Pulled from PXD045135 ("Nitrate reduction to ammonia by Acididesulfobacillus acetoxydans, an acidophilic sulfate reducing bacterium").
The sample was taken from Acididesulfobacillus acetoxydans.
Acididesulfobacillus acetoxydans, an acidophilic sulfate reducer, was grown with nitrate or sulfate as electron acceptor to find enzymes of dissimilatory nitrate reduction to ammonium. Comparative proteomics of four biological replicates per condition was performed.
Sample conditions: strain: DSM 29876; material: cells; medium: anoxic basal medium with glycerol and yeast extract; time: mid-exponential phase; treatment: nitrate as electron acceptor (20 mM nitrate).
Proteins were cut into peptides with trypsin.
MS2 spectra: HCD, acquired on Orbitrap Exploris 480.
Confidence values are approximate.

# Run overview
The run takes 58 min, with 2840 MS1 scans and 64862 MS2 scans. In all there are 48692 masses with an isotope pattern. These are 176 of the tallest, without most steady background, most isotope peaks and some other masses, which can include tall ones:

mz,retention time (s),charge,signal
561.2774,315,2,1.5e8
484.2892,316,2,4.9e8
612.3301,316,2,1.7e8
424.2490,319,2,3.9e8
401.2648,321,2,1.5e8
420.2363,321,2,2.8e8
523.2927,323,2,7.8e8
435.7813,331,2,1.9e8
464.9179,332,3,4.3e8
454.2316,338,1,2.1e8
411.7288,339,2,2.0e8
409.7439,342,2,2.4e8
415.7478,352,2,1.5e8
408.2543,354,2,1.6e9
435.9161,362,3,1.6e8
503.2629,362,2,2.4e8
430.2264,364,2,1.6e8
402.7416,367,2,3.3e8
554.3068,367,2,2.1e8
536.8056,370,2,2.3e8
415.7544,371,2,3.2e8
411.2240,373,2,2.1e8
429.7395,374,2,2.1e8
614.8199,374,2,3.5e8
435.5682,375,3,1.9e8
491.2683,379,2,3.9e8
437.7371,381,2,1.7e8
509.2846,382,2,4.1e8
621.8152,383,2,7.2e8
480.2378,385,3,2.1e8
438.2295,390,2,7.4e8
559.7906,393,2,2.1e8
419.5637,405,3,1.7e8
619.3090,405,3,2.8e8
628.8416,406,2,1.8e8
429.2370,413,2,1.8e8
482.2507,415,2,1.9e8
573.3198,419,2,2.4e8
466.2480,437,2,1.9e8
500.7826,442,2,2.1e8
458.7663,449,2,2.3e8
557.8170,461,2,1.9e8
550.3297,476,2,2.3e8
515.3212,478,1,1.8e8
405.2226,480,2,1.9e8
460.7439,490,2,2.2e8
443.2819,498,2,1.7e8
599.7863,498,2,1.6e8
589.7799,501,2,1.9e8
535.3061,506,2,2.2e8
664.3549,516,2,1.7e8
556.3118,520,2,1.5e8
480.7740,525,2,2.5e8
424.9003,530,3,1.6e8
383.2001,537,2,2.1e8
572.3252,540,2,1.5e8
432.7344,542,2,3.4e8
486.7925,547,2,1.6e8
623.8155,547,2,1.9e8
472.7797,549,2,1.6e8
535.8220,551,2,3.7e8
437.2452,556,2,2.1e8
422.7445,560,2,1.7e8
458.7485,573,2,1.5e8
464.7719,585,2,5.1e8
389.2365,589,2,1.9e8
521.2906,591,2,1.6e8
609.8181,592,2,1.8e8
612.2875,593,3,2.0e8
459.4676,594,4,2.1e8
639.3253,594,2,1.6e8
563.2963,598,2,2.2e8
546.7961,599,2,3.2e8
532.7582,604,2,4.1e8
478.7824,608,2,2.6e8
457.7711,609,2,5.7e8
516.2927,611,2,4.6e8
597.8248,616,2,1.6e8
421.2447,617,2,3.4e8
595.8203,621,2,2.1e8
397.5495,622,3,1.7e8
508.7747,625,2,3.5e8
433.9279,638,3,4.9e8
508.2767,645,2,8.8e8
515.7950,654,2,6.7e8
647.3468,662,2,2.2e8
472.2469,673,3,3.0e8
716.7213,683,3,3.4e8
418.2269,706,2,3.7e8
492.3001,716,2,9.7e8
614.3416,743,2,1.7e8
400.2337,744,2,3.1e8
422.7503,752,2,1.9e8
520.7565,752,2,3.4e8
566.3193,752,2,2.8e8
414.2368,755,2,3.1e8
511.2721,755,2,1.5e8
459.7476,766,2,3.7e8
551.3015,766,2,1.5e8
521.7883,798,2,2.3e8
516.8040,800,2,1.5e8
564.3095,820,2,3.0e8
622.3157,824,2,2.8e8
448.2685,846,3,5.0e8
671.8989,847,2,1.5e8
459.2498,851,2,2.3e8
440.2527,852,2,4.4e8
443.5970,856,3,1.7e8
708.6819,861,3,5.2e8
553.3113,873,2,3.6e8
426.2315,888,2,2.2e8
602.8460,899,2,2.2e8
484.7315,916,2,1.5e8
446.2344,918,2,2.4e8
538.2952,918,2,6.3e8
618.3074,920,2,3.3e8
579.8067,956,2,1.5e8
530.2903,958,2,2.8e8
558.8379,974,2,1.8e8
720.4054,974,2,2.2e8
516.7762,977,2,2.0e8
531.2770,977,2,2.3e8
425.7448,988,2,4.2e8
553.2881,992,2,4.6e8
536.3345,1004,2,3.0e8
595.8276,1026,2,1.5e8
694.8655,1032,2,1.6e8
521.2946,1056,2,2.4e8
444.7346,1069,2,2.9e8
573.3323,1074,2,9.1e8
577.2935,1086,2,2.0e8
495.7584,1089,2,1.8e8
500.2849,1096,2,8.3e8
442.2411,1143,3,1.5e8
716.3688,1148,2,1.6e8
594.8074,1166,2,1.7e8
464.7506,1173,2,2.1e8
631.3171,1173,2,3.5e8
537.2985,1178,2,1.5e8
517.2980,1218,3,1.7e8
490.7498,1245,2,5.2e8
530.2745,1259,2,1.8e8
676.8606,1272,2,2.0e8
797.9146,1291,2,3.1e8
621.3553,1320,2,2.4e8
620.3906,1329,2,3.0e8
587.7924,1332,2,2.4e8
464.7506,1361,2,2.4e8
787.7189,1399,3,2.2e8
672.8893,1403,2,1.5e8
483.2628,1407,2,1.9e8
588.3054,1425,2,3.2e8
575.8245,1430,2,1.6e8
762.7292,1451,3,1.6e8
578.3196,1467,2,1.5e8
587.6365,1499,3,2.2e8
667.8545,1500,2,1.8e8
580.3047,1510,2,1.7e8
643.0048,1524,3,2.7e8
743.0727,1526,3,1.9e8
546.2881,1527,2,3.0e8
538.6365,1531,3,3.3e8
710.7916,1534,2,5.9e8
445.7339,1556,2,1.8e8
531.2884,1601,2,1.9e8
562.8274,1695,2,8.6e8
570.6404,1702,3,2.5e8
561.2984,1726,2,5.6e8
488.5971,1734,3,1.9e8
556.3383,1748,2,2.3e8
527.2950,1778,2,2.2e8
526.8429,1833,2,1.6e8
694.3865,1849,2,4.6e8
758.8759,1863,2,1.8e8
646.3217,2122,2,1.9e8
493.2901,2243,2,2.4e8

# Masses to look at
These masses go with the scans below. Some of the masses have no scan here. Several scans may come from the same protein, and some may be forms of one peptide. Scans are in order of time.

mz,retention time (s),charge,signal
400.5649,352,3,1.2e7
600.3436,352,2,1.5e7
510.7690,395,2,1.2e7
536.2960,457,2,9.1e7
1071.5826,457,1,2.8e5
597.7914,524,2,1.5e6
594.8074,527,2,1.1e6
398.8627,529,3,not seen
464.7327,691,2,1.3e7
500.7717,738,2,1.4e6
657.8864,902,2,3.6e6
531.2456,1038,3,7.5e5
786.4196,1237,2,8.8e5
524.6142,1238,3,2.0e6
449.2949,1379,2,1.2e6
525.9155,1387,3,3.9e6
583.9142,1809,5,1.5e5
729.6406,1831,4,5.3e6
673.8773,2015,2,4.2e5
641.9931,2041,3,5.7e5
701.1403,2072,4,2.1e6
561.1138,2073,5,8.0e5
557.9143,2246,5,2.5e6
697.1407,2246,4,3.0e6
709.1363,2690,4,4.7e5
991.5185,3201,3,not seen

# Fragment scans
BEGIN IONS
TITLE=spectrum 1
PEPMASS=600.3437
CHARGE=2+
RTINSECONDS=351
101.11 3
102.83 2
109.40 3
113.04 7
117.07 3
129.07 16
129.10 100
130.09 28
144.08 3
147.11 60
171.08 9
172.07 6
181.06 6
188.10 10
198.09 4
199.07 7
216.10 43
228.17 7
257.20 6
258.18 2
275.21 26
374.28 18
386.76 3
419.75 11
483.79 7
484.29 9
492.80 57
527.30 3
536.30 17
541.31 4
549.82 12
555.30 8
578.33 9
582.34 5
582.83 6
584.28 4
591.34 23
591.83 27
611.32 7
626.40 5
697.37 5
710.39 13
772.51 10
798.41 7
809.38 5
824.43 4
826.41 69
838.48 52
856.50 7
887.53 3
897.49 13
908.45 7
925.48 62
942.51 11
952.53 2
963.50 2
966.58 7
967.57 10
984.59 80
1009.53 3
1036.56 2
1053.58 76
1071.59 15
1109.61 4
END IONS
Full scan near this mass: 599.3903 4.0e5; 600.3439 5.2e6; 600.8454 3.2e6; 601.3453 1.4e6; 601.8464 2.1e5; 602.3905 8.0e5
Proposed sequence: TNPDRLEVKK
Estimated confidence: 0.99
From: Large ribosomal subunit protein bL33 (rpmG, A0A8S0XAM7)
Identified fragments: 147.11 -> y1 +K | 275.21 -> y2 +K | 374.28 -> y3 +V | 772.51 -> y6 +RLE | 386.76 -> y6 2+ | 887.53 -> y7 +D | 984.59 -> y8 +P | 492.80 -> y8 2+ | 549.82 -> y9 2+ +N | 216.10 -> b2 +TN | 584.28 -> b5 +PDR | 697.37 -> b6 +L | 826.41 -> b7 +E | 925.48 -> b8 +V | 1053.58 -> b9 +K | 527.30 -> b9 2+ | 129.10 -> y1-H2O | 130.09 -> y1-NH3 | 257.20 -> y2-H2O | 258.18 -> y2-NH3 | 966.58 -> y8-H2O | 967.57 -> y8-NH3 | 483.79 -> y8-H2O 2+ | 484.29 -> y8-NH3 2+ | 541.31 -> y9-NH3 2+ | 198.09 -> b2-H2O | 199.07 -> b2-NH3 | 809.38 -> b7-NH3 | 908.45 -> b8-NH3 | 1036.56 -> b9-NH3 | 188.10 -> a2 | 798.41 -> a7 | 897.49 -> a8 | 591.34 -> parent-H2O 2+ | 591.83 -> parent-NH3 2+ | 228.17 -> int VK | 611.32 -> int PDRLE | 710.39 -> int PDRLEV | 101.11 -> K immonium

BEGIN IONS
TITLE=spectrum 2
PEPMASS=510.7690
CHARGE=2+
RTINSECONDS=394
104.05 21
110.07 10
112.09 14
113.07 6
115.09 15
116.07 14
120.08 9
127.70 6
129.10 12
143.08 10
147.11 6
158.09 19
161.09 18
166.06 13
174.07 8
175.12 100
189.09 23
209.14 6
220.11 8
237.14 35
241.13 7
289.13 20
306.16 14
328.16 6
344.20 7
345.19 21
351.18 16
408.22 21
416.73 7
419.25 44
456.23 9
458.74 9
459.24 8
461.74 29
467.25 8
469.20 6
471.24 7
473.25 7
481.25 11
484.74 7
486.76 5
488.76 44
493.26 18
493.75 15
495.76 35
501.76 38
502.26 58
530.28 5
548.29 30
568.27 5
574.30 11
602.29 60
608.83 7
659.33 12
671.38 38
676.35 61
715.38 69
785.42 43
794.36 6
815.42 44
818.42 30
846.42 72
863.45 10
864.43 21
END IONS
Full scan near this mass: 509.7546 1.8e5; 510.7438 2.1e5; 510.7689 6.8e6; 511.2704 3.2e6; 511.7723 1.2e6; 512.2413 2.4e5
Proposed sequence: STRQELMR
Estimated confidence: 0.99
From: Winged helix-turn-helix DNA-binding domain protein (DEACI_2114, A0A8S0XDA1)
Identified fragments: 175.12 -> y1 +R | 306.16 -> y2 +M | 419.25 -> y3 +L | 548.29 -> y4 +E | 676.35 -> y5 +Q | 416.73 -> y6 2+ +R | 467.25 -> y7 2+ +T | 189.09 -> b2 +ST | 345.19 -> b3 +R | 473.25 -> b4 +Q | 602.29 -> b5 +E | 715.38 -> b6 +L | 846.42 -> b7 +M | 158.09 -> y1-NH3 | 289.13 -> y2-NH3 | 530.28 -> y4-H2O | 659.33 -> y5-NH3 | 815.42 -> y6-NH3 | 408.22 -> y6-NH3 2+ | 458.74 -> y7-NH3 2+ | 328.16 -> b3-NH3 | 456.23 -> b4-NH3 | 161.09 -> a2 | 574.30 -> a5 | 818.42 -> a7 | 501.76 -> parent-H2O 2+ | 502.26 -> parent-NH3 2+ | 104.05 -> M immonium | 112.09 -> R-NH3 immonium

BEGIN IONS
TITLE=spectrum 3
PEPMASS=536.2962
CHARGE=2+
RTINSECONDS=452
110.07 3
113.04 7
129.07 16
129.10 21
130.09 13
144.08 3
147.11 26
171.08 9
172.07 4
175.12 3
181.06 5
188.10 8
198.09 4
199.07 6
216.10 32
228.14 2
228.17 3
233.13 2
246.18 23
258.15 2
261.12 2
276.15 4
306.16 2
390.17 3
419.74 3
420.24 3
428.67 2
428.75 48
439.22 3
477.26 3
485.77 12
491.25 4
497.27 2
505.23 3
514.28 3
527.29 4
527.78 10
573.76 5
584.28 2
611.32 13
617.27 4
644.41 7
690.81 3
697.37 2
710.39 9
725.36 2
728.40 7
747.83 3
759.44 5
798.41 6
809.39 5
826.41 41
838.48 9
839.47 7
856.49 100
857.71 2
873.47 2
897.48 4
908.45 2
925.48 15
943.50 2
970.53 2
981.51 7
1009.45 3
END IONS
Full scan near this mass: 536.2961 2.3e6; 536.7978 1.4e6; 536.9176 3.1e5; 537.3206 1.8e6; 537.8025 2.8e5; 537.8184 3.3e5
Relative to scan 1, the neutral mass is about 128.10 Da lighter. Shared peaks include scan 1's b2, b5, b6, b7, b8 and y1. Moved by the same mass, divided by the ion's charge: scan 1's y3 to 246.18 (y2 here), y6 to 644.41 (y5 here), y7 to 759.44 (y6 here), y8 to 856.49 (y7 here), y8 2+ to 428.75 (y7 2+ here).
Proposed sequence: TNPDRLEVK
Estimated confidence: 0.99
From: Large ribosomal subunit protein bL33 (rpmG, A0A8S0XAM7)
Identified fragments: 147.11 -> y1 +K | 246.18 -> y2 +V | 644.41 -> y5 +RLE | 759.44 -> y6 +D | 856.49 -> y7 +P | 428.75 -> y7 2+ | 970.53 -> y8 +N | 485.77 -> y8 2+ | 216.10 -> b2 +TN | 584.28 -> b5 +PDR | 697.37 -> b6 +L | 826.41 -> b7 +E | 925.48 -> b8 +V | 129.10 -> y1-H2O | 130.09 -> y1-NH3 | 228.17 -> y2-H2O | 838.48 -> y7-H2O | 839.47 -> y7-NH3 | 419.74 -> y7-H2O 2+ | 420.24 -> y7-NH3 2+ | 477.26 -> y8-NH3 2+ | 198.09 -> b2-H2O | 199.07 -> b2-NH3 | 809.39 -> b7-NH3 | 908.45 -> b8-NH3 | 188.10 -> a2 | 798.41 -> a7 | 897.48 -> a8 | 527.29 -> parent-H2O 2+ | 527.78 -> parent-NH3 2+ | 611.32 -> int PDRLE | 710.39 -> int PDRLEV

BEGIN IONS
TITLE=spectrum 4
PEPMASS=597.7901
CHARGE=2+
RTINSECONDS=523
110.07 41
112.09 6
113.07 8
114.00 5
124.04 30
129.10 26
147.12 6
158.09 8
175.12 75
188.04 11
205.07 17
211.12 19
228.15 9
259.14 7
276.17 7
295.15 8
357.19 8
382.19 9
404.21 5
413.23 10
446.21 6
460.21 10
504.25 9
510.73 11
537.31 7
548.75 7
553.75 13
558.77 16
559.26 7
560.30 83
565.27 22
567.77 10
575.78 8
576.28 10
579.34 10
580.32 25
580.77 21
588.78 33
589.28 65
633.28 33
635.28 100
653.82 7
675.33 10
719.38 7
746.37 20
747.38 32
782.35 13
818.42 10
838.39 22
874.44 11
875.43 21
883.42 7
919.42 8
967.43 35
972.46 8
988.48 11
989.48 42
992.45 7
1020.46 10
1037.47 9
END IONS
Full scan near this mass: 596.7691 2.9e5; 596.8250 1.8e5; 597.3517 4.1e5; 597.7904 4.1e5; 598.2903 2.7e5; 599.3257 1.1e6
Proposed sequence: AREYDFHTR
Estimated confidence: 0.99
From: UDP-N-acetyl-D-glucosamine 6-dehydrogenase (DEACI_0263, A0A8S0XUQ6)
Identified fragments: 175.12 -> y1 +R | 276.17 -> y2 +T | 413.23 -> y3 +H | 560.30 -> y4 +F | 675.33 -> y5 +D | 838.39 -> y6 +Y | 967.43 -> y7 +E | 228.15 -> b2 +AR | 357.19 -> b3 +E | 635.28 -> b5 +YD | 782.35 -> b6 +F | 919.42 -> b7 +H | 460.21 -> b7 2+ | 1020.46 -> b8 +T | 510.73 -> b8 2+ | 158.09 -> y1-NH3 | 259.14 -> y2-NH3 | 553.75 -> y8-NH3 2+ | 211.12 -> b2-NH3 | 588.78 -> parent-H2O 2+ | 589.28 -> parent-NH3 2+ | 110.07 -> H immonium | 112.09 -> R-NH3 immonium

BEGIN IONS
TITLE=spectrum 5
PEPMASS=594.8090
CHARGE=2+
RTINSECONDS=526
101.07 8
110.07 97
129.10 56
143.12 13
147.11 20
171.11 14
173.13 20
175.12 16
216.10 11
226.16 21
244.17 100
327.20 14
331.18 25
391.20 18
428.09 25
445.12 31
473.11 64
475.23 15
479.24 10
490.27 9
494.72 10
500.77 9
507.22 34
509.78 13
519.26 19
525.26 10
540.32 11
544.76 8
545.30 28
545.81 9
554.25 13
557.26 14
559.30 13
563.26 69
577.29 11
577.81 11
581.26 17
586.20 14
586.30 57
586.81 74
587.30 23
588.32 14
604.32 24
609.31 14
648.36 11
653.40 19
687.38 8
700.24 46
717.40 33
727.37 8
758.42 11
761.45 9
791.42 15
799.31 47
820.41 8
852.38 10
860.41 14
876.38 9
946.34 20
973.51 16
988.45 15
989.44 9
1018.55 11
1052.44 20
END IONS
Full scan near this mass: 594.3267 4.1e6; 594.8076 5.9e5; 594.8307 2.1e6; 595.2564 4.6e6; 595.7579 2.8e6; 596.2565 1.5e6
Proposed sequence: NTSQAVGIQDR
Estimated confidence: 0.90
From: Bacterial regulatory proteins, tetR family (DEACI_1862, A0A8S0W7W4)
Identified fragments: 175.12 -> y1 +R | 588.32 -> y5 | 687.38 -> y6 +V | 758.42 -> y7 +A | 973.51 -> y9 +SQ | 216.10 -> b2 +NT | 101.07 -> Q immonium

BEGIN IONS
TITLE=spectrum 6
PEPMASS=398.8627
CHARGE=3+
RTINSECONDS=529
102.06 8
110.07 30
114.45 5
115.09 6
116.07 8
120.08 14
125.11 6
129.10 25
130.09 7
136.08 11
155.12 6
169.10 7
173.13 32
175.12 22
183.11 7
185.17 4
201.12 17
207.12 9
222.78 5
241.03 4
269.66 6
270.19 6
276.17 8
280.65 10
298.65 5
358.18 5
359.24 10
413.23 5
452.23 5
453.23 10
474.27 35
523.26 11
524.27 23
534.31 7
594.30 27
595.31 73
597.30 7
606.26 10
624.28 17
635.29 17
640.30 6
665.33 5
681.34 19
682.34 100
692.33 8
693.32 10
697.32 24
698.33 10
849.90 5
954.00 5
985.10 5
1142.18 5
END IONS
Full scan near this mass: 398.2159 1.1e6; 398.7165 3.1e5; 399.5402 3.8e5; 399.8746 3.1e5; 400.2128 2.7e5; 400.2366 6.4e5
The same neutral mass as scan 4, at another charge and at about the same time. Recurring here: that scan's b5, y1, y2 and y3.
Proposed sequence: AREYDFHTR
Estimated confidence: 0.99
From: UDP-N-acetyl-D-glucosamine 6-dehydrogenase (DEACI_0263, A0A8S0XUQ6)
Identified fragments: 175.12 -> y1 +R | 276.17 -> y2 +T | 413.23 -> y3 +H | 207.12 -> y3 2+ | 280.65 -> y4 2+ +F | 635.29 -> b5 | 102.06 -> E immonium | 110.07 -> H immonium | 120.08 -> F immonium | 136.08 -> Y immonium
Probable second peptide in the scan: LSAANYR, 2+, precursor 397.71. Ions: 201.12 -> b2 | 452.23 -> y3 | 523.26 -> y4 | 594.30 -> y5 | 681.34 -> y6

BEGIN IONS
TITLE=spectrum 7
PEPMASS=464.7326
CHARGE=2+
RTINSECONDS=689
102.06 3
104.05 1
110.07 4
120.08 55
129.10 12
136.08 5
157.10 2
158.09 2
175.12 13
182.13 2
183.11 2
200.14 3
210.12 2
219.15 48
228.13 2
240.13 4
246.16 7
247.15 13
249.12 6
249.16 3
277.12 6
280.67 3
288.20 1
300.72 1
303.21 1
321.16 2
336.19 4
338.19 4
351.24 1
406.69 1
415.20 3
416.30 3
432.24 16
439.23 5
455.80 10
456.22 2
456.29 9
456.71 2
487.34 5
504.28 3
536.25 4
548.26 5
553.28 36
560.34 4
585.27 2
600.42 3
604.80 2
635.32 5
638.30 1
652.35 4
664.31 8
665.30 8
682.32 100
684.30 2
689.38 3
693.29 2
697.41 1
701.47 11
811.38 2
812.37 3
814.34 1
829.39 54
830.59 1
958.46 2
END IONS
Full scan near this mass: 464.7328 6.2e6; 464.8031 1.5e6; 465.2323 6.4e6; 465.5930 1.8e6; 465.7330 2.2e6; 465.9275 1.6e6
Proposed sequence: VFENTYR
Estimated confidence: 0.99
From: UDP-N-acetyl-D-glucosamine 6-dehydrogenase (DEACI_0263, A0A8S0XUQ6)
Identified fragments: 175.12 -> y1 +R | 338.19 -> y2 +Y | 439.23 -> y3 +T | 553.28 -> y4 +N | 682.32 -> y5 +E | 829.39 -> y6 +F | 415.20 -> y6 2+ | 247.15 -> b2 +VF | 158.09 -> y1-NH3 | 321.16 -> y2-NH3 | 536.25 -> y4-NH3 | 664.31 -> y5-H2O | 665.30 -> y5-NH3 | 811.38 -> y6-H2O | 812.37 -> y6-NH3 | 406.69 -> y6-NH3 2+ | 219.15 -> a2 | 456.22 -> parent-NH3 2+ | 249.12 -> int FE-CO | 277.12 -> int FE | 102.06 -> E immonium | 120.08 -> F immonium | 136.08 -> Y immonium
Probable second peptide in the scan: QVTLAIKR, 2+, precursor 464.80. Ions: 228.13 -> b2 | 303.21 -> y2 | 416.30 -> y3 | 487.34 -> y4 | 600.42 -> y5 | 701.47 -> y6

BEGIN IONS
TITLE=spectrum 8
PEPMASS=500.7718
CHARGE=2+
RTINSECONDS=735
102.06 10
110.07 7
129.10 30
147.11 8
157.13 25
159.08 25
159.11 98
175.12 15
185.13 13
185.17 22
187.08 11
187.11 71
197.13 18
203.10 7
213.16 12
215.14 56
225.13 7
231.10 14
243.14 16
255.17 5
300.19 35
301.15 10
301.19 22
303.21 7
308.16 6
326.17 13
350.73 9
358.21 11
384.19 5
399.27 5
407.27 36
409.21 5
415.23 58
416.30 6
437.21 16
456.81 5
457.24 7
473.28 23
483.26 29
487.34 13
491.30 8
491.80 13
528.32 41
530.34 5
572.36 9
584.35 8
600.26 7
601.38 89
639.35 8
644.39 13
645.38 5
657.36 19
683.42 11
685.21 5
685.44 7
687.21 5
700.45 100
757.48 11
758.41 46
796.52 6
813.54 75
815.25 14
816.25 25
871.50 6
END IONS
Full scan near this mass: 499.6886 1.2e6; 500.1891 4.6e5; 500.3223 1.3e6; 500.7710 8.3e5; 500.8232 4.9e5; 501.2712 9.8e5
Proposed sequence: ELTEIGGPGK
Estimated confidence: 0.99
From: Arginase (DEACI_0853, A0A8S0WWD5)
Identified fragments: 147.11 -> y1 +K | 301.19 -> y3 +PG | 358.21 -> y4 +G | 415.23 -> y5 +G | 528.32 -> y6 +I | 657.36 -> y7 +E | 758.41 -> y8 +T | 871.50 -> y9 +L | 243.14 -> b2 +EL | 129.10 -> y1-H2O | 187.11 -> y2-NH3 | 639.35 -> y7-H2O | 225.13 -> b2-H2O | 326.17 -> b3-H2O | 102.06 -> a1 | 215.14 -> a2
Probable second peptide in the scan: SVIVNALRK, 2+, precursor 500.32. Ions: 300.19 -> b3 | 303.21 -> y2 | 416.30 -> y3 | 487.34 -> y4 | 601.38 -> y5 | 700.45 -> y6 | 813.54 -> y7

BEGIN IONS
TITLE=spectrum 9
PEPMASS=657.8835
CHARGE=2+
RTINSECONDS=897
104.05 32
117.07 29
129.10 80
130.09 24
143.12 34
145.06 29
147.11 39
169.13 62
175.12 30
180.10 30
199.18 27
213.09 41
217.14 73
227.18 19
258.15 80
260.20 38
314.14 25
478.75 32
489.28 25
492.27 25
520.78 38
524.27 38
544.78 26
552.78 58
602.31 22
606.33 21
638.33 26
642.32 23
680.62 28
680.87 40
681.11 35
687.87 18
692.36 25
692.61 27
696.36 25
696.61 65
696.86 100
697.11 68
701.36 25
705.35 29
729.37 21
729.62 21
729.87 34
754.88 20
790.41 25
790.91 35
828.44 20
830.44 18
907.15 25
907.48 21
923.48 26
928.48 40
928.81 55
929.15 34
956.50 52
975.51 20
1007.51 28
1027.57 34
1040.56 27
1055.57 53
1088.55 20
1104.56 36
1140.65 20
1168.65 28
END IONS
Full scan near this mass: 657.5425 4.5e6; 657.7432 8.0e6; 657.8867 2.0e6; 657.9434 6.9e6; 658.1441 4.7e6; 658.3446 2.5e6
Proposed sequence: LFRPANEQVLK
Estimated confidence: 0.90
From: Large ribosomal subunit protein bL20 (rplT, A0A8S0W1U9)
Identified fragments: 147.11 -> y1 +K | 260.20 -> y2 +L | 828.44 -> b7 | 956.50 -> b8 +Q | 478.75 -> b8 2+ | 1055.57 -> b9 +V | 1168.65 -> b10 +L | 129.10 -> y1-H2O | 130.09 -> y1-NH3 | 1027.57 -> a9 | 1140.65 -> a10

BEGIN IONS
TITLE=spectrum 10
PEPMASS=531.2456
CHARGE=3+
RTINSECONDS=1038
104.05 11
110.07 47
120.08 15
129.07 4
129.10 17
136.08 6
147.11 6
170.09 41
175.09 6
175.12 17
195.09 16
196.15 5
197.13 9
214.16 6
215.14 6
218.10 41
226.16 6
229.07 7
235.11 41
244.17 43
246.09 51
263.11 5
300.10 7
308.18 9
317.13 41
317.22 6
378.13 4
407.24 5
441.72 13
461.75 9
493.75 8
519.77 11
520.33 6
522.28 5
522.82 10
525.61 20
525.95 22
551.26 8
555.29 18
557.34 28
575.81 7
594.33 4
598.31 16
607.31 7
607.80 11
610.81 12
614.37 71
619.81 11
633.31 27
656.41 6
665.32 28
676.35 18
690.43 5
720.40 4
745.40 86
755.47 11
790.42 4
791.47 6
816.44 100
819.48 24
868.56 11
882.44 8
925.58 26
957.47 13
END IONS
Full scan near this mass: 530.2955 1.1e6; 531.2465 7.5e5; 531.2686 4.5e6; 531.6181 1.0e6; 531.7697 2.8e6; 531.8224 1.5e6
Proposed sequence: DFDLDEREM[Oxidation]LHR
Estimated confidence: 0.90
From: Arginase (DEACI_0853, A0A8S0WWD5)
Identified fragments: 175.12 -> y1 +R | 493.75 -> y7 2+ | 551.26 -> y8 2+ +D | 607.80 -> y9 2+ +L | 665.32 -> y10 2+ +D | 263.11 -> b2 +DF | 378.13 -> b3 +D | 461.75 -> y7-CH4SO 2+ | 235.11 -> a2 | 104.05 -> M immonium | 110.07 -> H immonium | 120.08 -> F immonium
Probable second peptide in the scan: HGIVLLGEPK, 2+, precursor 531.82. Ions: 147.11 -> y1 | 195.09 -> b2 | 244.17 -> y2 | 308.18 -> b3 | 407.24 -> b4 | 520.33 -> b5 | 690.43 -> b7 | 755.47 -> y7 | 819.48 -> b8 | 925.58 -> y9

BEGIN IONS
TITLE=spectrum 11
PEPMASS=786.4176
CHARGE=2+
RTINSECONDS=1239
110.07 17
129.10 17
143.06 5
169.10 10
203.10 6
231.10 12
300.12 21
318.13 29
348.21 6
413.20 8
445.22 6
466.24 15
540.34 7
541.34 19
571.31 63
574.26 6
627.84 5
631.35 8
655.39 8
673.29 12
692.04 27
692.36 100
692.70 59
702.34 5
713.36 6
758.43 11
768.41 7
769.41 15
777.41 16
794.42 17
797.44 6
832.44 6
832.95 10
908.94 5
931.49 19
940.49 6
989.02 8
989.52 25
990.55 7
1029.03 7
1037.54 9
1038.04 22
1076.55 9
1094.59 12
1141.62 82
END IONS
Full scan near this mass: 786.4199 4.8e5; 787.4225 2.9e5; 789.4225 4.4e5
Proposed sequence: TESIPLHYQLTNR
Estimated confidence: 0.99
From: GntR bacterial regulatory protein HTH signature (DEACI_0056, A0A8S0X771)
Identified fragments: 631.35 -> y5 | 794.42 -> y6 +Y | 466.24 -> y7 2+ +H | 1141.62 -> y9 +PL | 571.31 -> y9 2+ | 231.10 -> b2 +TE | 318.13 -> b3 +S | 300.12 -> b3-H2O | 413.20 -> b4-H2O | 203.10 -> a2 | 777.41 -> parent-H2O 2+ | 348.21 -> int PLH | 110.07 -> H immonium

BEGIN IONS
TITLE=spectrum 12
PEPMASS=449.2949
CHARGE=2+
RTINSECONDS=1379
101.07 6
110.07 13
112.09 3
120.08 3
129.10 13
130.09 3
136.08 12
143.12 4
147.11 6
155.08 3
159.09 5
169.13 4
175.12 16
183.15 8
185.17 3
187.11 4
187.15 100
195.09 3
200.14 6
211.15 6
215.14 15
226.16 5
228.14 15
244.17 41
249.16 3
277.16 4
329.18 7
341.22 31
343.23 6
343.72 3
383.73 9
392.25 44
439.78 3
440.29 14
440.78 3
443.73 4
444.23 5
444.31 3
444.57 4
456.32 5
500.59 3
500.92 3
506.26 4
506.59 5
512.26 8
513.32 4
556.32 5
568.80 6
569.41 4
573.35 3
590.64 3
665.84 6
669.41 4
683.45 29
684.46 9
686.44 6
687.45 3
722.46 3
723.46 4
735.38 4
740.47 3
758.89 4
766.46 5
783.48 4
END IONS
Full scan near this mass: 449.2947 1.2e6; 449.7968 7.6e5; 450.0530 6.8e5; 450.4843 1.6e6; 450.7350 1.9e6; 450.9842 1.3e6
Proposed sequence: TINILVPK
Estimated confidence: 0.99
From: Putative K(+)-stimulated pyrophosphate-energized sodium pump (hppA, A0A8S0VVN1)
Identified fragments: 147.11 -> y1 +K | 244.17 -> y2 +P | 343.23 -> y3 +V | 456.32 -> y4 +L | 569.41 -> y5 +I | 683.45 -> y6 +N | 215.14 -> b2 +TI | 329.18 -> b3 +N | 129.10 -> y1-H2O | 130.09 -> y1-NH3 | 226.16 -> y2-H2O | 187.15 -> a2 | 440.29 -> parent-H2O 2+ | 440.78 -> parent-NH3 2+ | 200.14 -> int IN-CO | 228.14 -> int IN | 341.22 -> int INI

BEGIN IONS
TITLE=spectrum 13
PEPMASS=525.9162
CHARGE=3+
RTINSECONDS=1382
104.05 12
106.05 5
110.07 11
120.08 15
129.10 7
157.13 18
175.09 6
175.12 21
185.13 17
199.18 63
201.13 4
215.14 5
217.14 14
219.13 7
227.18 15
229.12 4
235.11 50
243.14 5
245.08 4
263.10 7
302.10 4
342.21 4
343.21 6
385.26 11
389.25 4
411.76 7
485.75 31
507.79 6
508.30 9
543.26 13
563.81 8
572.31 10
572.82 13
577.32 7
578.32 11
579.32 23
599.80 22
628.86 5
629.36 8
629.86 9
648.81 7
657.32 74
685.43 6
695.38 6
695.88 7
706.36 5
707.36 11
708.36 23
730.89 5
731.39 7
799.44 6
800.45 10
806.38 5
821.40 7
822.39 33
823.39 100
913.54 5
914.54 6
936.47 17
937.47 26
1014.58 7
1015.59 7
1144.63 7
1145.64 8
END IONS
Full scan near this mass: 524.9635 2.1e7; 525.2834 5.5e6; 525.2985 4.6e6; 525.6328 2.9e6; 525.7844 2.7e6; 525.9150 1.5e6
Against scan 10, this peptide measures about 15.99 Da lighter. The peaks in common include scan 10's b2 and y1. Moved by the same mass, divided by the ion's charge: scan 10's y7 2+ to 485.75, y8 2+ to 543.26, y9 2+ to 599.80, y10 2+ to 657.32.
Proposed sequence: DFDLDEREMLHR
Estimated confidence: 0.90
From: Arginase (DEACI_0853, A0A8S0WWD5)
Identified fragments: 175.12 -> y1 +R | 485.75 -> y7 2+ | 543.26 -> y8 2+ +D | 599.80 -> y9 2+ +L | 657.32 -> y10 2+ +D | 263.10 -> b2 +DF | 648.81 -> y10-NH3 2+ | 235.11 -> a2 | 104.05 -> M immonium | 110.07 -> H immonium | 120.08 -> F immonium

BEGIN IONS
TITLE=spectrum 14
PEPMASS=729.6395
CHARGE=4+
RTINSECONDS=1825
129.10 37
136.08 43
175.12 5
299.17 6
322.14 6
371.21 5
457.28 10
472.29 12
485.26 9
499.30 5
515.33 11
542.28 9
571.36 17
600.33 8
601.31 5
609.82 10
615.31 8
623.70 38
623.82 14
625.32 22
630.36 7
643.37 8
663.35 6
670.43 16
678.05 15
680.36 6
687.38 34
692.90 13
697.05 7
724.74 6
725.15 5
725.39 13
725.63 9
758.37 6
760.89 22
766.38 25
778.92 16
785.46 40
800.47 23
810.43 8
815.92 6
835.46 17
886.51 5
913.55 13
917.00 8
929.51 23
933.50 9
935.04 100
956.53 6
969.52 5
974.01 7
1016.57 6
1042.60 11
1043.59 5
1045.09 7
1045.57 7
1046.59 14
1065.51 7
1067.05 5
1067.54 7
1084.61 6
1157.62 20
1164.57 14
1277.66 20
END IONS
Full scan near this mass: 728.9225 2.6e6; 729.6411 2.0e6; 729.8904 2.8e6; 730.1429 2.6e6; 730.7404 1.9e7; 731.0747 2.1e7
Proposed sequence: RVDKVNAGENYIGDVKDIELGDLVQR
Estimated confidence: 0.99
From: UDP-N-acetyl-D-glucosamine 6-dehydrogenase (DEACI_0263, A0A8S0XUQ6)
Identified fragments: 175.12 -> y1 +R | 515.33 -> y4 +LVQ | 630.36 -> y5 +D | 687.38 -> y6 +G | 800.47 -> y7 +L | 929.51 -> y8 +E | 1042.60 -> y9 +I | 1157.62 -> y10 +D | 643.37 -> y11 2+ +K | 692.90 -> y12 2+ +V | 778.92 -> y14 2+ +GD | 835.46 -> y15 2+ +I | 917.00 -> y16 2+ +Y | 974.01 -> y17 2+ +N | 1067.05 -> y19 2+ +GE | 371.21 -> b3 +RVD | 499.30 -> b4 +K | 969.52 -> b9 | 485.26 -> b9 2+ | 542.28 -> b10 2+ +N | 623.82 -> b11 2+ +Y | 680.36 -> b12 2+ +I | 766.38 -> b14 2+ +GD | 815.92 -> b15 2+ +V | 625.32 -> b17 3+ +KD | 615.31 -> b11-NH3 2+ | 725.39 -> parent-NH3 4+ | 136.08 -> Y immonium | 725.63 -> parent-NH3 4+ iso1

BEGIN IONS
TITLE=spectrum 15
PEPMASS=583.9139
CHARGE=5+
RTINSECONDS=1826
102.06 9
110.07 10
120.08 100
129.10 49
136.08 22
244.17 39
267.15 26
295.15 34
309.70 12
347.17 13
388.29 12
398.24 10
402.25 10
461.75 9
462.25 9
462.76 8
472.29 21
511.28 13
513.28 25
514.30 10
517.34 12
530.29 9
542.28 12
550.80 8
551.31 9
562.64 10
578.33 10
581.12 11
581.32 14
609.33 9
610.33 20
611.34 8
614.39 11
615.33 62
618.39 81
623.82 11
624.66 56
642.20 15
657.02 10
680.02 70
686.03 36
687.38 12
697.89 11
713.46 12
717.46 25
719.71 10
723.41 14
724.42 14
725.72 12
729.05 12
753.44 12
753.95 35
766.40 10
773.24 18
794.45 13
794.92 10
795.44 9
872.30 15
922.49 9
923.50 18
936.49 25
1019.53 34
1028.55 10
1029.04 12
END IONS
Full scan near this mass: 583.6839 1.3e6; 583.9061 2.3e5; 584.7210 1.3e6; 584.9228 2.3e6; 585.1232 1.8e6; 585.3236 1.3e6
The same neutral mass as scan 14, in a different charge state and at about the same time. The peaks in common include that scan's b10 2+, b11 2+ and y6.
Proposed sequence: RVDKVNAGENYIGDVKDIELGDLVQR
Estimated confidence: 0.60
From: UDP-N-acetyl-D-glucosamine 6-dehydrogenase (DEACI_0263, A0A8S0XUQ6), if the peptide is right
Identified fragments: 402.25 -> y3 +VQR | 687.38 -> y6 +GDL | 542.28 -> b10 2+ | 623.82 -> b11 2+ +Y | 513.28 -> y9-NH3 2+ | 102.06 -> E immonium | 136.08 -> Y immonium
Probable second peptide in the scan: RLQDPLAELVKIEPK, 3+, precursor 583.68. Ions: 244.17 -> y2 | 610.33 -> b5 | 614.39 -> y5 | 713.46 -> y6 | 723.41 -> b6 | 794.45 -> b7 | 923.50 -> b8

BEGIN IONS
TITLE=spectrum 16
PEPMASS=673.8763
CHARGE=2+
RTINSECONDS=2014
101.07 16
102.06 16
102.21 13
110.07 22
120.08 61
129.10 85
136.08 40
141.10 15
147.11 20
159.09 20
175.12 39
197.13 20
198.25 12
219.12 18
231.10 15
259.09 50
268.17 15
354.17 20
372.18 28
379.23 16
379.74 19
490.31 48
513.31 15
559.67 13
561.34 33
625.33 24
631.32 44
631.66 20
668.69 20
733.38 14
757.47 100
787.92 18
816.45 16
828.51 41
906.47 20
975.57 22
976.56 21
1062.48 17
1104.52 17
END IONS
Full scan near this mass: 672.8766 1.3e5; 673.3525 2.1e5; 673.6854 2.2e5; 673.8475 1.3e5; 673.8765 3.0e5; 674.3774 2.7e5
Proposed sequence: EELFAPVAPVFK
Estimated confidence: 0.99
From: Aldehyde dehydrogenase family (DEACI_3490, A0A8S0WA14)
Identified fragments: 147.11 -> y1 +K | 490.31 -> y4 +PVF | 561.34 -> y5 +A | 757.47 -> y7 +PV | 379.23 -> y7 2+ | 828.51 -> y8 +A | 975.57 -> y9 +F | 259.09 -> b2 +EE | 372.18 -> b3 +L | 129.10 -> y1-H2O | 354.17 -> b3-H2O | 102.06 -> a1 | 231.10 -> a2 | 197.13 -> int PV | 268.17 -> int APV | 120.08 -> F immonium

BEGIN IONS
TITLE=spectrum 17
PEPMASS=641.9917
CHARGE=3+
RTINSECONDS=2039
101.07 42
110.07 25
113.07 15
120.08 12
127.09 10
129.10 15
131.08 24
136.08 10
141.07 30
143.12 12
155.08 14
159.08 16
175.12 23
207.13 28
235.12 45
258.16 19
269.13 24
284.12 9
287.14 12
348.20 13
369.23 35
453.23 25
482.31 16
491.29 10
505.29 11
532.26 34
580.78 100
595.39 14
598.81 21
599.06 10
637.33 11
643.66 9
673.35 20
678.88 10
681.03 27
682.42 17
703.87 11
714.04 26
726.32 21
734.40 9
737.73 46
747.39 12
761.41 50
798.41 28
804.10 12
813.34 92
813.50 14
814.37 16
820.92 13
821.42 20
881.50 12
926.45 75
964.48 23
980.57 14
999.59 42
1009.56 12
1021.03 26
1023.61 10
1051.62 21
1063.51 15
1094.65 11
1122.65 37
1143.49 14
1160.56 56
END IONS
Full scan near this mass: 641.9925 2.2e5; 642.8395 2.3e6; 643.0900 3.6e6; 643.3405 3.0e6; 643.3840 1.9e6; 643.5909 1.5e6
Proposed sequence: no reliable match

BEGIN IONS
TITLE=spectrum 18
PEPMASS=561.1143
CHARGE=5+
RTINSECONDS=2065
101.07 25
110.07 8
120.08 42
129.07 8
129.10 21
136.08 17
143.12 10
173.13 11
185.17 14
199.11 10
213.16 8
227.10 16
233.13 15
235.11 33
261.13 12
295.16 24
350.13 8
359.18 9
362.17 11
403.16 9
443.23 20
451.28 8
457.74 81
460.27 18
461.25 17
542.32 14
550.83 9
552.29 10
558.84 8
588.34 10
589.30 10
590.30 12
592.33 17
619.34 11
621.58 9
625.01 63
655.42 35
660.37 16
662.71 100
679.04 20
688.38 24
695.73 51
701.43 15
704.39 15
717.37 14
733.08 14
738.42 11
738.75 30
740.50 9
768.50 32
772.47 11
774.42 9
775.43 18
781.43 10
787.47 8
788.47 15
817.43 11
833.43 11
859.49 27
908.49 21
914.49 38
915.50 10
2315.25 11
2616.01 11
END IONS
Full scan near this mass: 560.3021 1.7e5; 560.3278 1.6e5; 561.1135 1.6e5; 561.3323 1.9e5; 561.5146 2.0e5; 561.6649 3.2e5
Proposed sequence: M[Oxidation]ITVQQVITDRDTLAQALKDKIER
Estimated confidence: 0.90
From: UDP-N-acetyl-D-glucosamine 6-dehydrogenase (DEACI_0263, A0A8S0XUQ6)
Identified fragments: 660.37 -> y5 | 788.47 -> y6 +K | 451.28 -> y7 2+ +L | 550.83 -> y9 2+ +QA | 625.01 -> y16 3+ | 662.71 -> y17 3+ +I | 695.73 -> y18 3+ +V | 738.42 -> y19 3+ +Q | 261.13 -> b2 +M[Oxidation]I | 362.17 -> b3 +T | 461.25 -> b4 +V | 589.30 -> b5 +Q | 717.37 -> b6 +Q | 542.32 -> y9-NH3 2+ | 443.23 -> b4-H2O | 233.13 -> a2 | 101.07 -> Q immonium
Probable second peptide in the scan: KVGLSLGLPEEVVWR, 3+, precursor 561.33. Ions: 460.27 -> y3 | 655.42 -> b7 | 688.38 -> y5 | 768.50 -> b8 | 817.43 -> y6

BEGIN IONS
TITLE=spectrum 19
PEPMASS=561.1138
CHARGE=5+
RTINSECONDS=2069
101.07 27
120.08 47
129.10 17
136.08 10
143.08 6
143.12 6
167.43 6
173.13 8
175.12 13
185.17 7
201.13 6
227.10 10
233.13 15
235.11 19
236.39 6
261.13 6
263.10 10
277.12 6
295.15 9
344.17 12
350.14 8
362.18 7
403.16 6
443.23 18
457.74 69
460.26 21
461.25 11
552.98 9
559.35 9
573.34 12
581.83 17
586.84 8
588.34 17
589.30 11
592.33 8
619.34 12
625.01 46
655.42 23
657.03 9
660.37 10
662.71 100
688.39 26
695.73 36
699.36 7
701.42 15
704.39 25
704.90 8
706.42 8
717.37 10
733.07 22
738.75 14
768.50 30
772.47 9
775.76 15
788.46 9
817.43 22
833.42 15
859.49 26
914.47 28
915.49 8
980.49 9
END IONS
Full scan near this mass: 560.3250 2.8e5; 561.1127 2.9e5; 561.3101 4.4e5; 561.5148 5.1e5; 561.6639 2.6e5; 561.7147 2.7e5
Same precursor as scan 18 and at about the same time. Shared peaks include scan 18's b4, b5, b6, y5, y6, y16 3+, y17 3+ and y18 3+.
Proposed sequence: M[Oxidation]ITVQQVITDRDTLAQALKDKIER
Estimated confidence: 0.99
From: UDP-N-acetyl-D-glucosamine 6-dehydrogenase (DEACI_0263, A0A8S0XUQ6)
Identified fragments: 175.12 -> y1 +R | 660.37 -> y5 | 788.46 -> y6 +K | 625.01 -> y16 3+ | 662.71 -> y17 3+ +I | 695.73 -> y18 3+ +V | 261.13 -> b2 +M[Oxidation]I | 362.18 -> b3 +T | 461.25 -> b4 +V | 589.30 -> b5 +Q | 717.37 -> b6 +Q | 915.49 -> b16 2+ | 344.17 -> b3-H2O | 443.23 -> b4-H2O | 699.36 -> b6-H2O | 233.13 -> a2 | 101.07 -> Q immonium
Probable second peptide in the scan: KVGLSLGLPEEVVWR, 3+, precursor 561.33. Ions: 655.42 -> b7 | 688.39 -> y5 | 768.50 -> b8 | 817.43 -> y6

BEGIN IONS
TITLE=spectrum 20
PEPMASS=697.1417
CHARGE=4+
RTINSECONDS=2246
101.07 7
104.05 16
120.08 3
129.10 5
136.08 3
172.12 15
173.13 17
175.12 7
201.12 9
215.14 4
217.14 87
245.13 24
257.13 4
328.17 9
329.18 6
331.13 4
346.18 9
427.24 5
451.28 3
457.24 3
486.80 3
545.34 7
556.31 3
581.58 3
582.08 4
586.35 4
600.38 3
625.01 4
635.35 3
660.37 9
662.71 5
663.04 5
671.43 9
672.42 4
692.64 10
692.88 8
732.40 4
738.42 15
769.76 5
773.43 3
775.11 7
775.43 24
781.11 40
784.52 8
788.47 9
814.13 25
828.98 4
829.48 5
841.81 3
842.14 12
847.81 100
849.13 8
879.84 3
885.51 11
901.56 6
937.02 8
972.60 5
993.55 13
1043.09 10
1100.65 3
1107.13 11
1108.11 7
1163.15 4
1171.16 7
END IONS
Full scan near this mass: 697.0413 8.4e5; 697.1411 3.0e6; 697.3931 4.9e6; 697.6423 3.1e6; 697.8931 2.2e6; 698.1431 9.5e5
Compared with scan 19, this peptide measures about 15.99 Da lighter. The peaks in common include that scan's y1, y5, y6, y16 3+ and y17 3+. Shifted by that mass: that scan's b2 to 245.13, b3 to 346.18.
Proposed sequence: MITVQQVITDRDTLAQALKDKIER
Estimated confidence: 0.99
From: UDP-N-acetyl-D-glucosamine 6-dehydrogenase (DEACI_0263, A0A8S0XUQ6)
Identified fragments: 175.12 -> y1 +R | 545.34 -> y4 +KIE | 660.37 -> y5 +D | 788.47 -> y6 +K | 901.56 -> y7 +L | 451.28 -> y7 2+ | 972.60 -> y8 +A | 486.80 -> y8 2+ | 1100.65 -> y9 +Q | 586.35 -> y10 2+ +A | 828.98 -> y14 2+ | 937.02 -> y16 2+ +TD | 625.01 -> y16 3+ | 993.55 -> y17 2+ +I | 662.71 -> y17 3+ | 1043.09 -> y18 2+ +V | 1107.13 -> y19 2+ +Q | 738.42 -> y19 3+ | 1171.16 -> y20 2+ +Q | 781.11 -> y20 3+ | 814.13 -> y21 3+ +V | 847.81 -> y22 3+ +T | 885.51 -> y23 3+ +I | 245.13 -> b2 +MI | 346.18 -> b3 +T | 328.17 -> b3-H2O | 427.24 -> b4-H2O | 217.14 -> a2 | 692.64 -> parent-H2O 4+ | 692.88 -> parent-NH3 4+ | 173.13 -> int TV-CO | 201.12 -> int TV | 215.14 -> int IT | 257.13 -> int QQ | 329.18 -> int TVQ | 101.07 -> Q immonium | 104.05 -> M immonium | 829.48 -> y14 2+ iso1

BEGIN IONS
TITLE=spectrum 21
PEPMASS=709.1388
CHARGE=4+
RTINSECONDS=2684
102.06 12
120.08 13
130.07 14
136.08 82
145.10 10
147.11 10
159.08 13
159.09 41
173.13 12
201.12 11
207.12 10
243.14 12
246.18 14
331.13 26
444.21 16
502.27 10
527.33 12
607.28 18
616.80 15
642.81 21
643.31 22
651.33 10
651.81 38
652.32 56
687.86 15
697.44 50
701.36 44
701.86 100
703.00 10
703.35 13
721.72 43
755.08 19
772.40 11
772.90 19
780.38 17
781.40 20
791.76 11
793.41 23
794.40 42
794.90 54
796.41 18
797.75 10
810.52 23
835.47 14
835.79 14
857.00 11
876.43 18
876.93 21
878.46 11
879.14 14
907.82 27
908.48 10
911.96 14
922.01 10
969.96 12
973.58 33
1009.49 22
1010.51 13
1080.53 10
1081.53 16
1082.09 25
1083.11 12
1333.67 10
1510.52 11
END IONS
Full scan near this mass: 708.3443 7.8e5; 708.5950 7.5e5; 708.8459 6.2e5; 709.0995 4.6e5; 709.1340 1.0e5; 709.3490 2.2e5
Proposed sequence: no confident match

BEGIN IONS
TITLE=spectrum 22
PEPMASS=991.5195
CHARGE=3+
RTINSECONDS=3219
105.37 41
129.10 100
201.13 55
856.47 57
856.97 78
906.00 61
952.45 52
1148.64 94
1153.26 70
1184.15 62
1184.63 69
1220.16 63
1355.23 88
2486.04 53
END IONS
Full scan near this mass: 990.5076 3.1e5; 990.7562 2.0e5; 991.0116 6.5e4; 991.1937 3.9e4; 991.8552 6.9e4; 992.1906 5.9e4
Proposed sequence: unknown

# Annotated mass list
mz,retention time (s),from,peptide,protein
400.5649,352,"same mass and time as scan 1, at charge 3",TNPDRLEVKK,rpmG
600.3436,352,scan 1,TNPDRLEVKK,rpmG
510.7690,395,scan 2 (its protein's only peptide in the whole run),STRQELMR,Winged helix-turn-helix DNA-binding domain protein (A0A8S0XDA1) (rests on one peptide)
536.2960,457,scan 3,TNPDRLEVK,rpmG
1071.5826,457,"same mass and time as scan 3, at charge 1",TNPDRLEVK,rpmG
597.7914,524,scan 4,AREYDFHTR,UDP-N-acetyl-D-glucosamine 6-dehydrogenase (A0A8S0XUQ6)
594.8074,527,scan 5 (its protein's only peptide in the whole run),NTSQAVGIQDR,"Bacterial regulatory proteins, tetR family (A0A8S0W7W4) (rests on one peptide)"
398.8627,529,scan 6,AREYDFHTR,UDP-N-acetyl-D-glucosamine 6-dehydrogenase (A0A8S0XUQ6)
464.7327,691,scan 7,VFENTYR,UDP-N-acetyl-D-glucosamine 6-dehydrogenase (A0A8S0XUQ6)
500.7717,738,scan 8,ELTEIGGPGK,Arginase (A0A8S0WWD5)
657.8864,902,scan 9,LFRPANEQVLK,rplT
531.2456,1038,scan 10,DFDLDEREM[Oxidation]LHR,Arginase (A0A8S0WWD5)
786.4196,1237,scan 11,TESIPLHYQLTNR,GntR bacterial regulatory protein HTH signature (A0A8S0X771)
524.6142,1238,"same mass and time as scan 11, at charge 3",TESIPLHYQLTNR,GntR bacterial regulatory protein HTH signature (A0A8S0X771)
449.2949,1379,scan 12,TINILVPK,hppA
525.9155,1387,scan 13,DFDLDEREMLHR,Arginase (A0A8S0WWD5)
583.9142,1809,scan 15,RVDKVNAGENYIGDVKDIELGDLVQR (uncertain),"UDP-N-acetyl-D-glucosamine 6-dehydrogenase (A0A8S0XUQ6), if the peptide is right"
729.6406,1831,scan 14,RVDKVNAGENYIGDVKDIELGDLVQR,UDP-N-acetyl-D-glucosamine 6-dehydrogenase (A0A8S0XUQ6)
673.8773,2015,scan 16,EELFAPVAPVFK,Aldehyde dehydrogenase family (A0A8S0WA14)
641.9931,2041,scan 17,no label,-
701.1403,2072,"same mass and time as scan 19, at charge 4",M[Oxidation]ITVQQVITDRDTLAQALKDKIER,UDP-N-acetyl-D-glucosamine 6-dehydrogenase (A0A8S0XUQ6)
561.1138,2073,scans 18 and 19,M[Oxidation]ITVQQVITDRDTLAQALKDKIER,UDP-N-acetyl-D-glucosamine 6-dehydrogenase (A0A8S0XUQ6)
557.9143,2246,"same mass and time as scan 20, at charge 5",MITVQQVITDRDTLAQALKDKIER,UDP-N-acetyl-D-glucosamine 6-dehydrogenase (A0A8S0XUQ6)
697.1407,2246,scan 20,MITVQQVITDRDTLAQALKDKIER,UDP-N-acetyl-D-glucosamine 6-dehydrogenase (A0A8S0XUQ6)
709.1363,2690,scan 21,no label,-
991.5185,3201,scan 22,no label,-

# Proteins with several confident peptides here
- Scans 1 and 3: 2 peptides of Large ribosomal subunit protein bL33 (rpmG, A0A8S0XAM7). These scans cover residues 25-34 of its 49 residues.
- Scans 4, 6, 7, 14, 18, 19 and 20: 4 peptides of UDP-N-acetyl-D-glucosamine 6-dehydrogenase (DEACI_0263, A0A8S0XUQ6). These scans cover residues 1-24, 61-86, 231-237 and 297-305 of its 451 residues. Scan 15 may belong here too.
- Scans 8, 10 and 13: 2 peptides of Arginase (DEACI_0853, A0A8S0WWD5). These scans cover residues 154-163 and 177-188 of its 300 residues.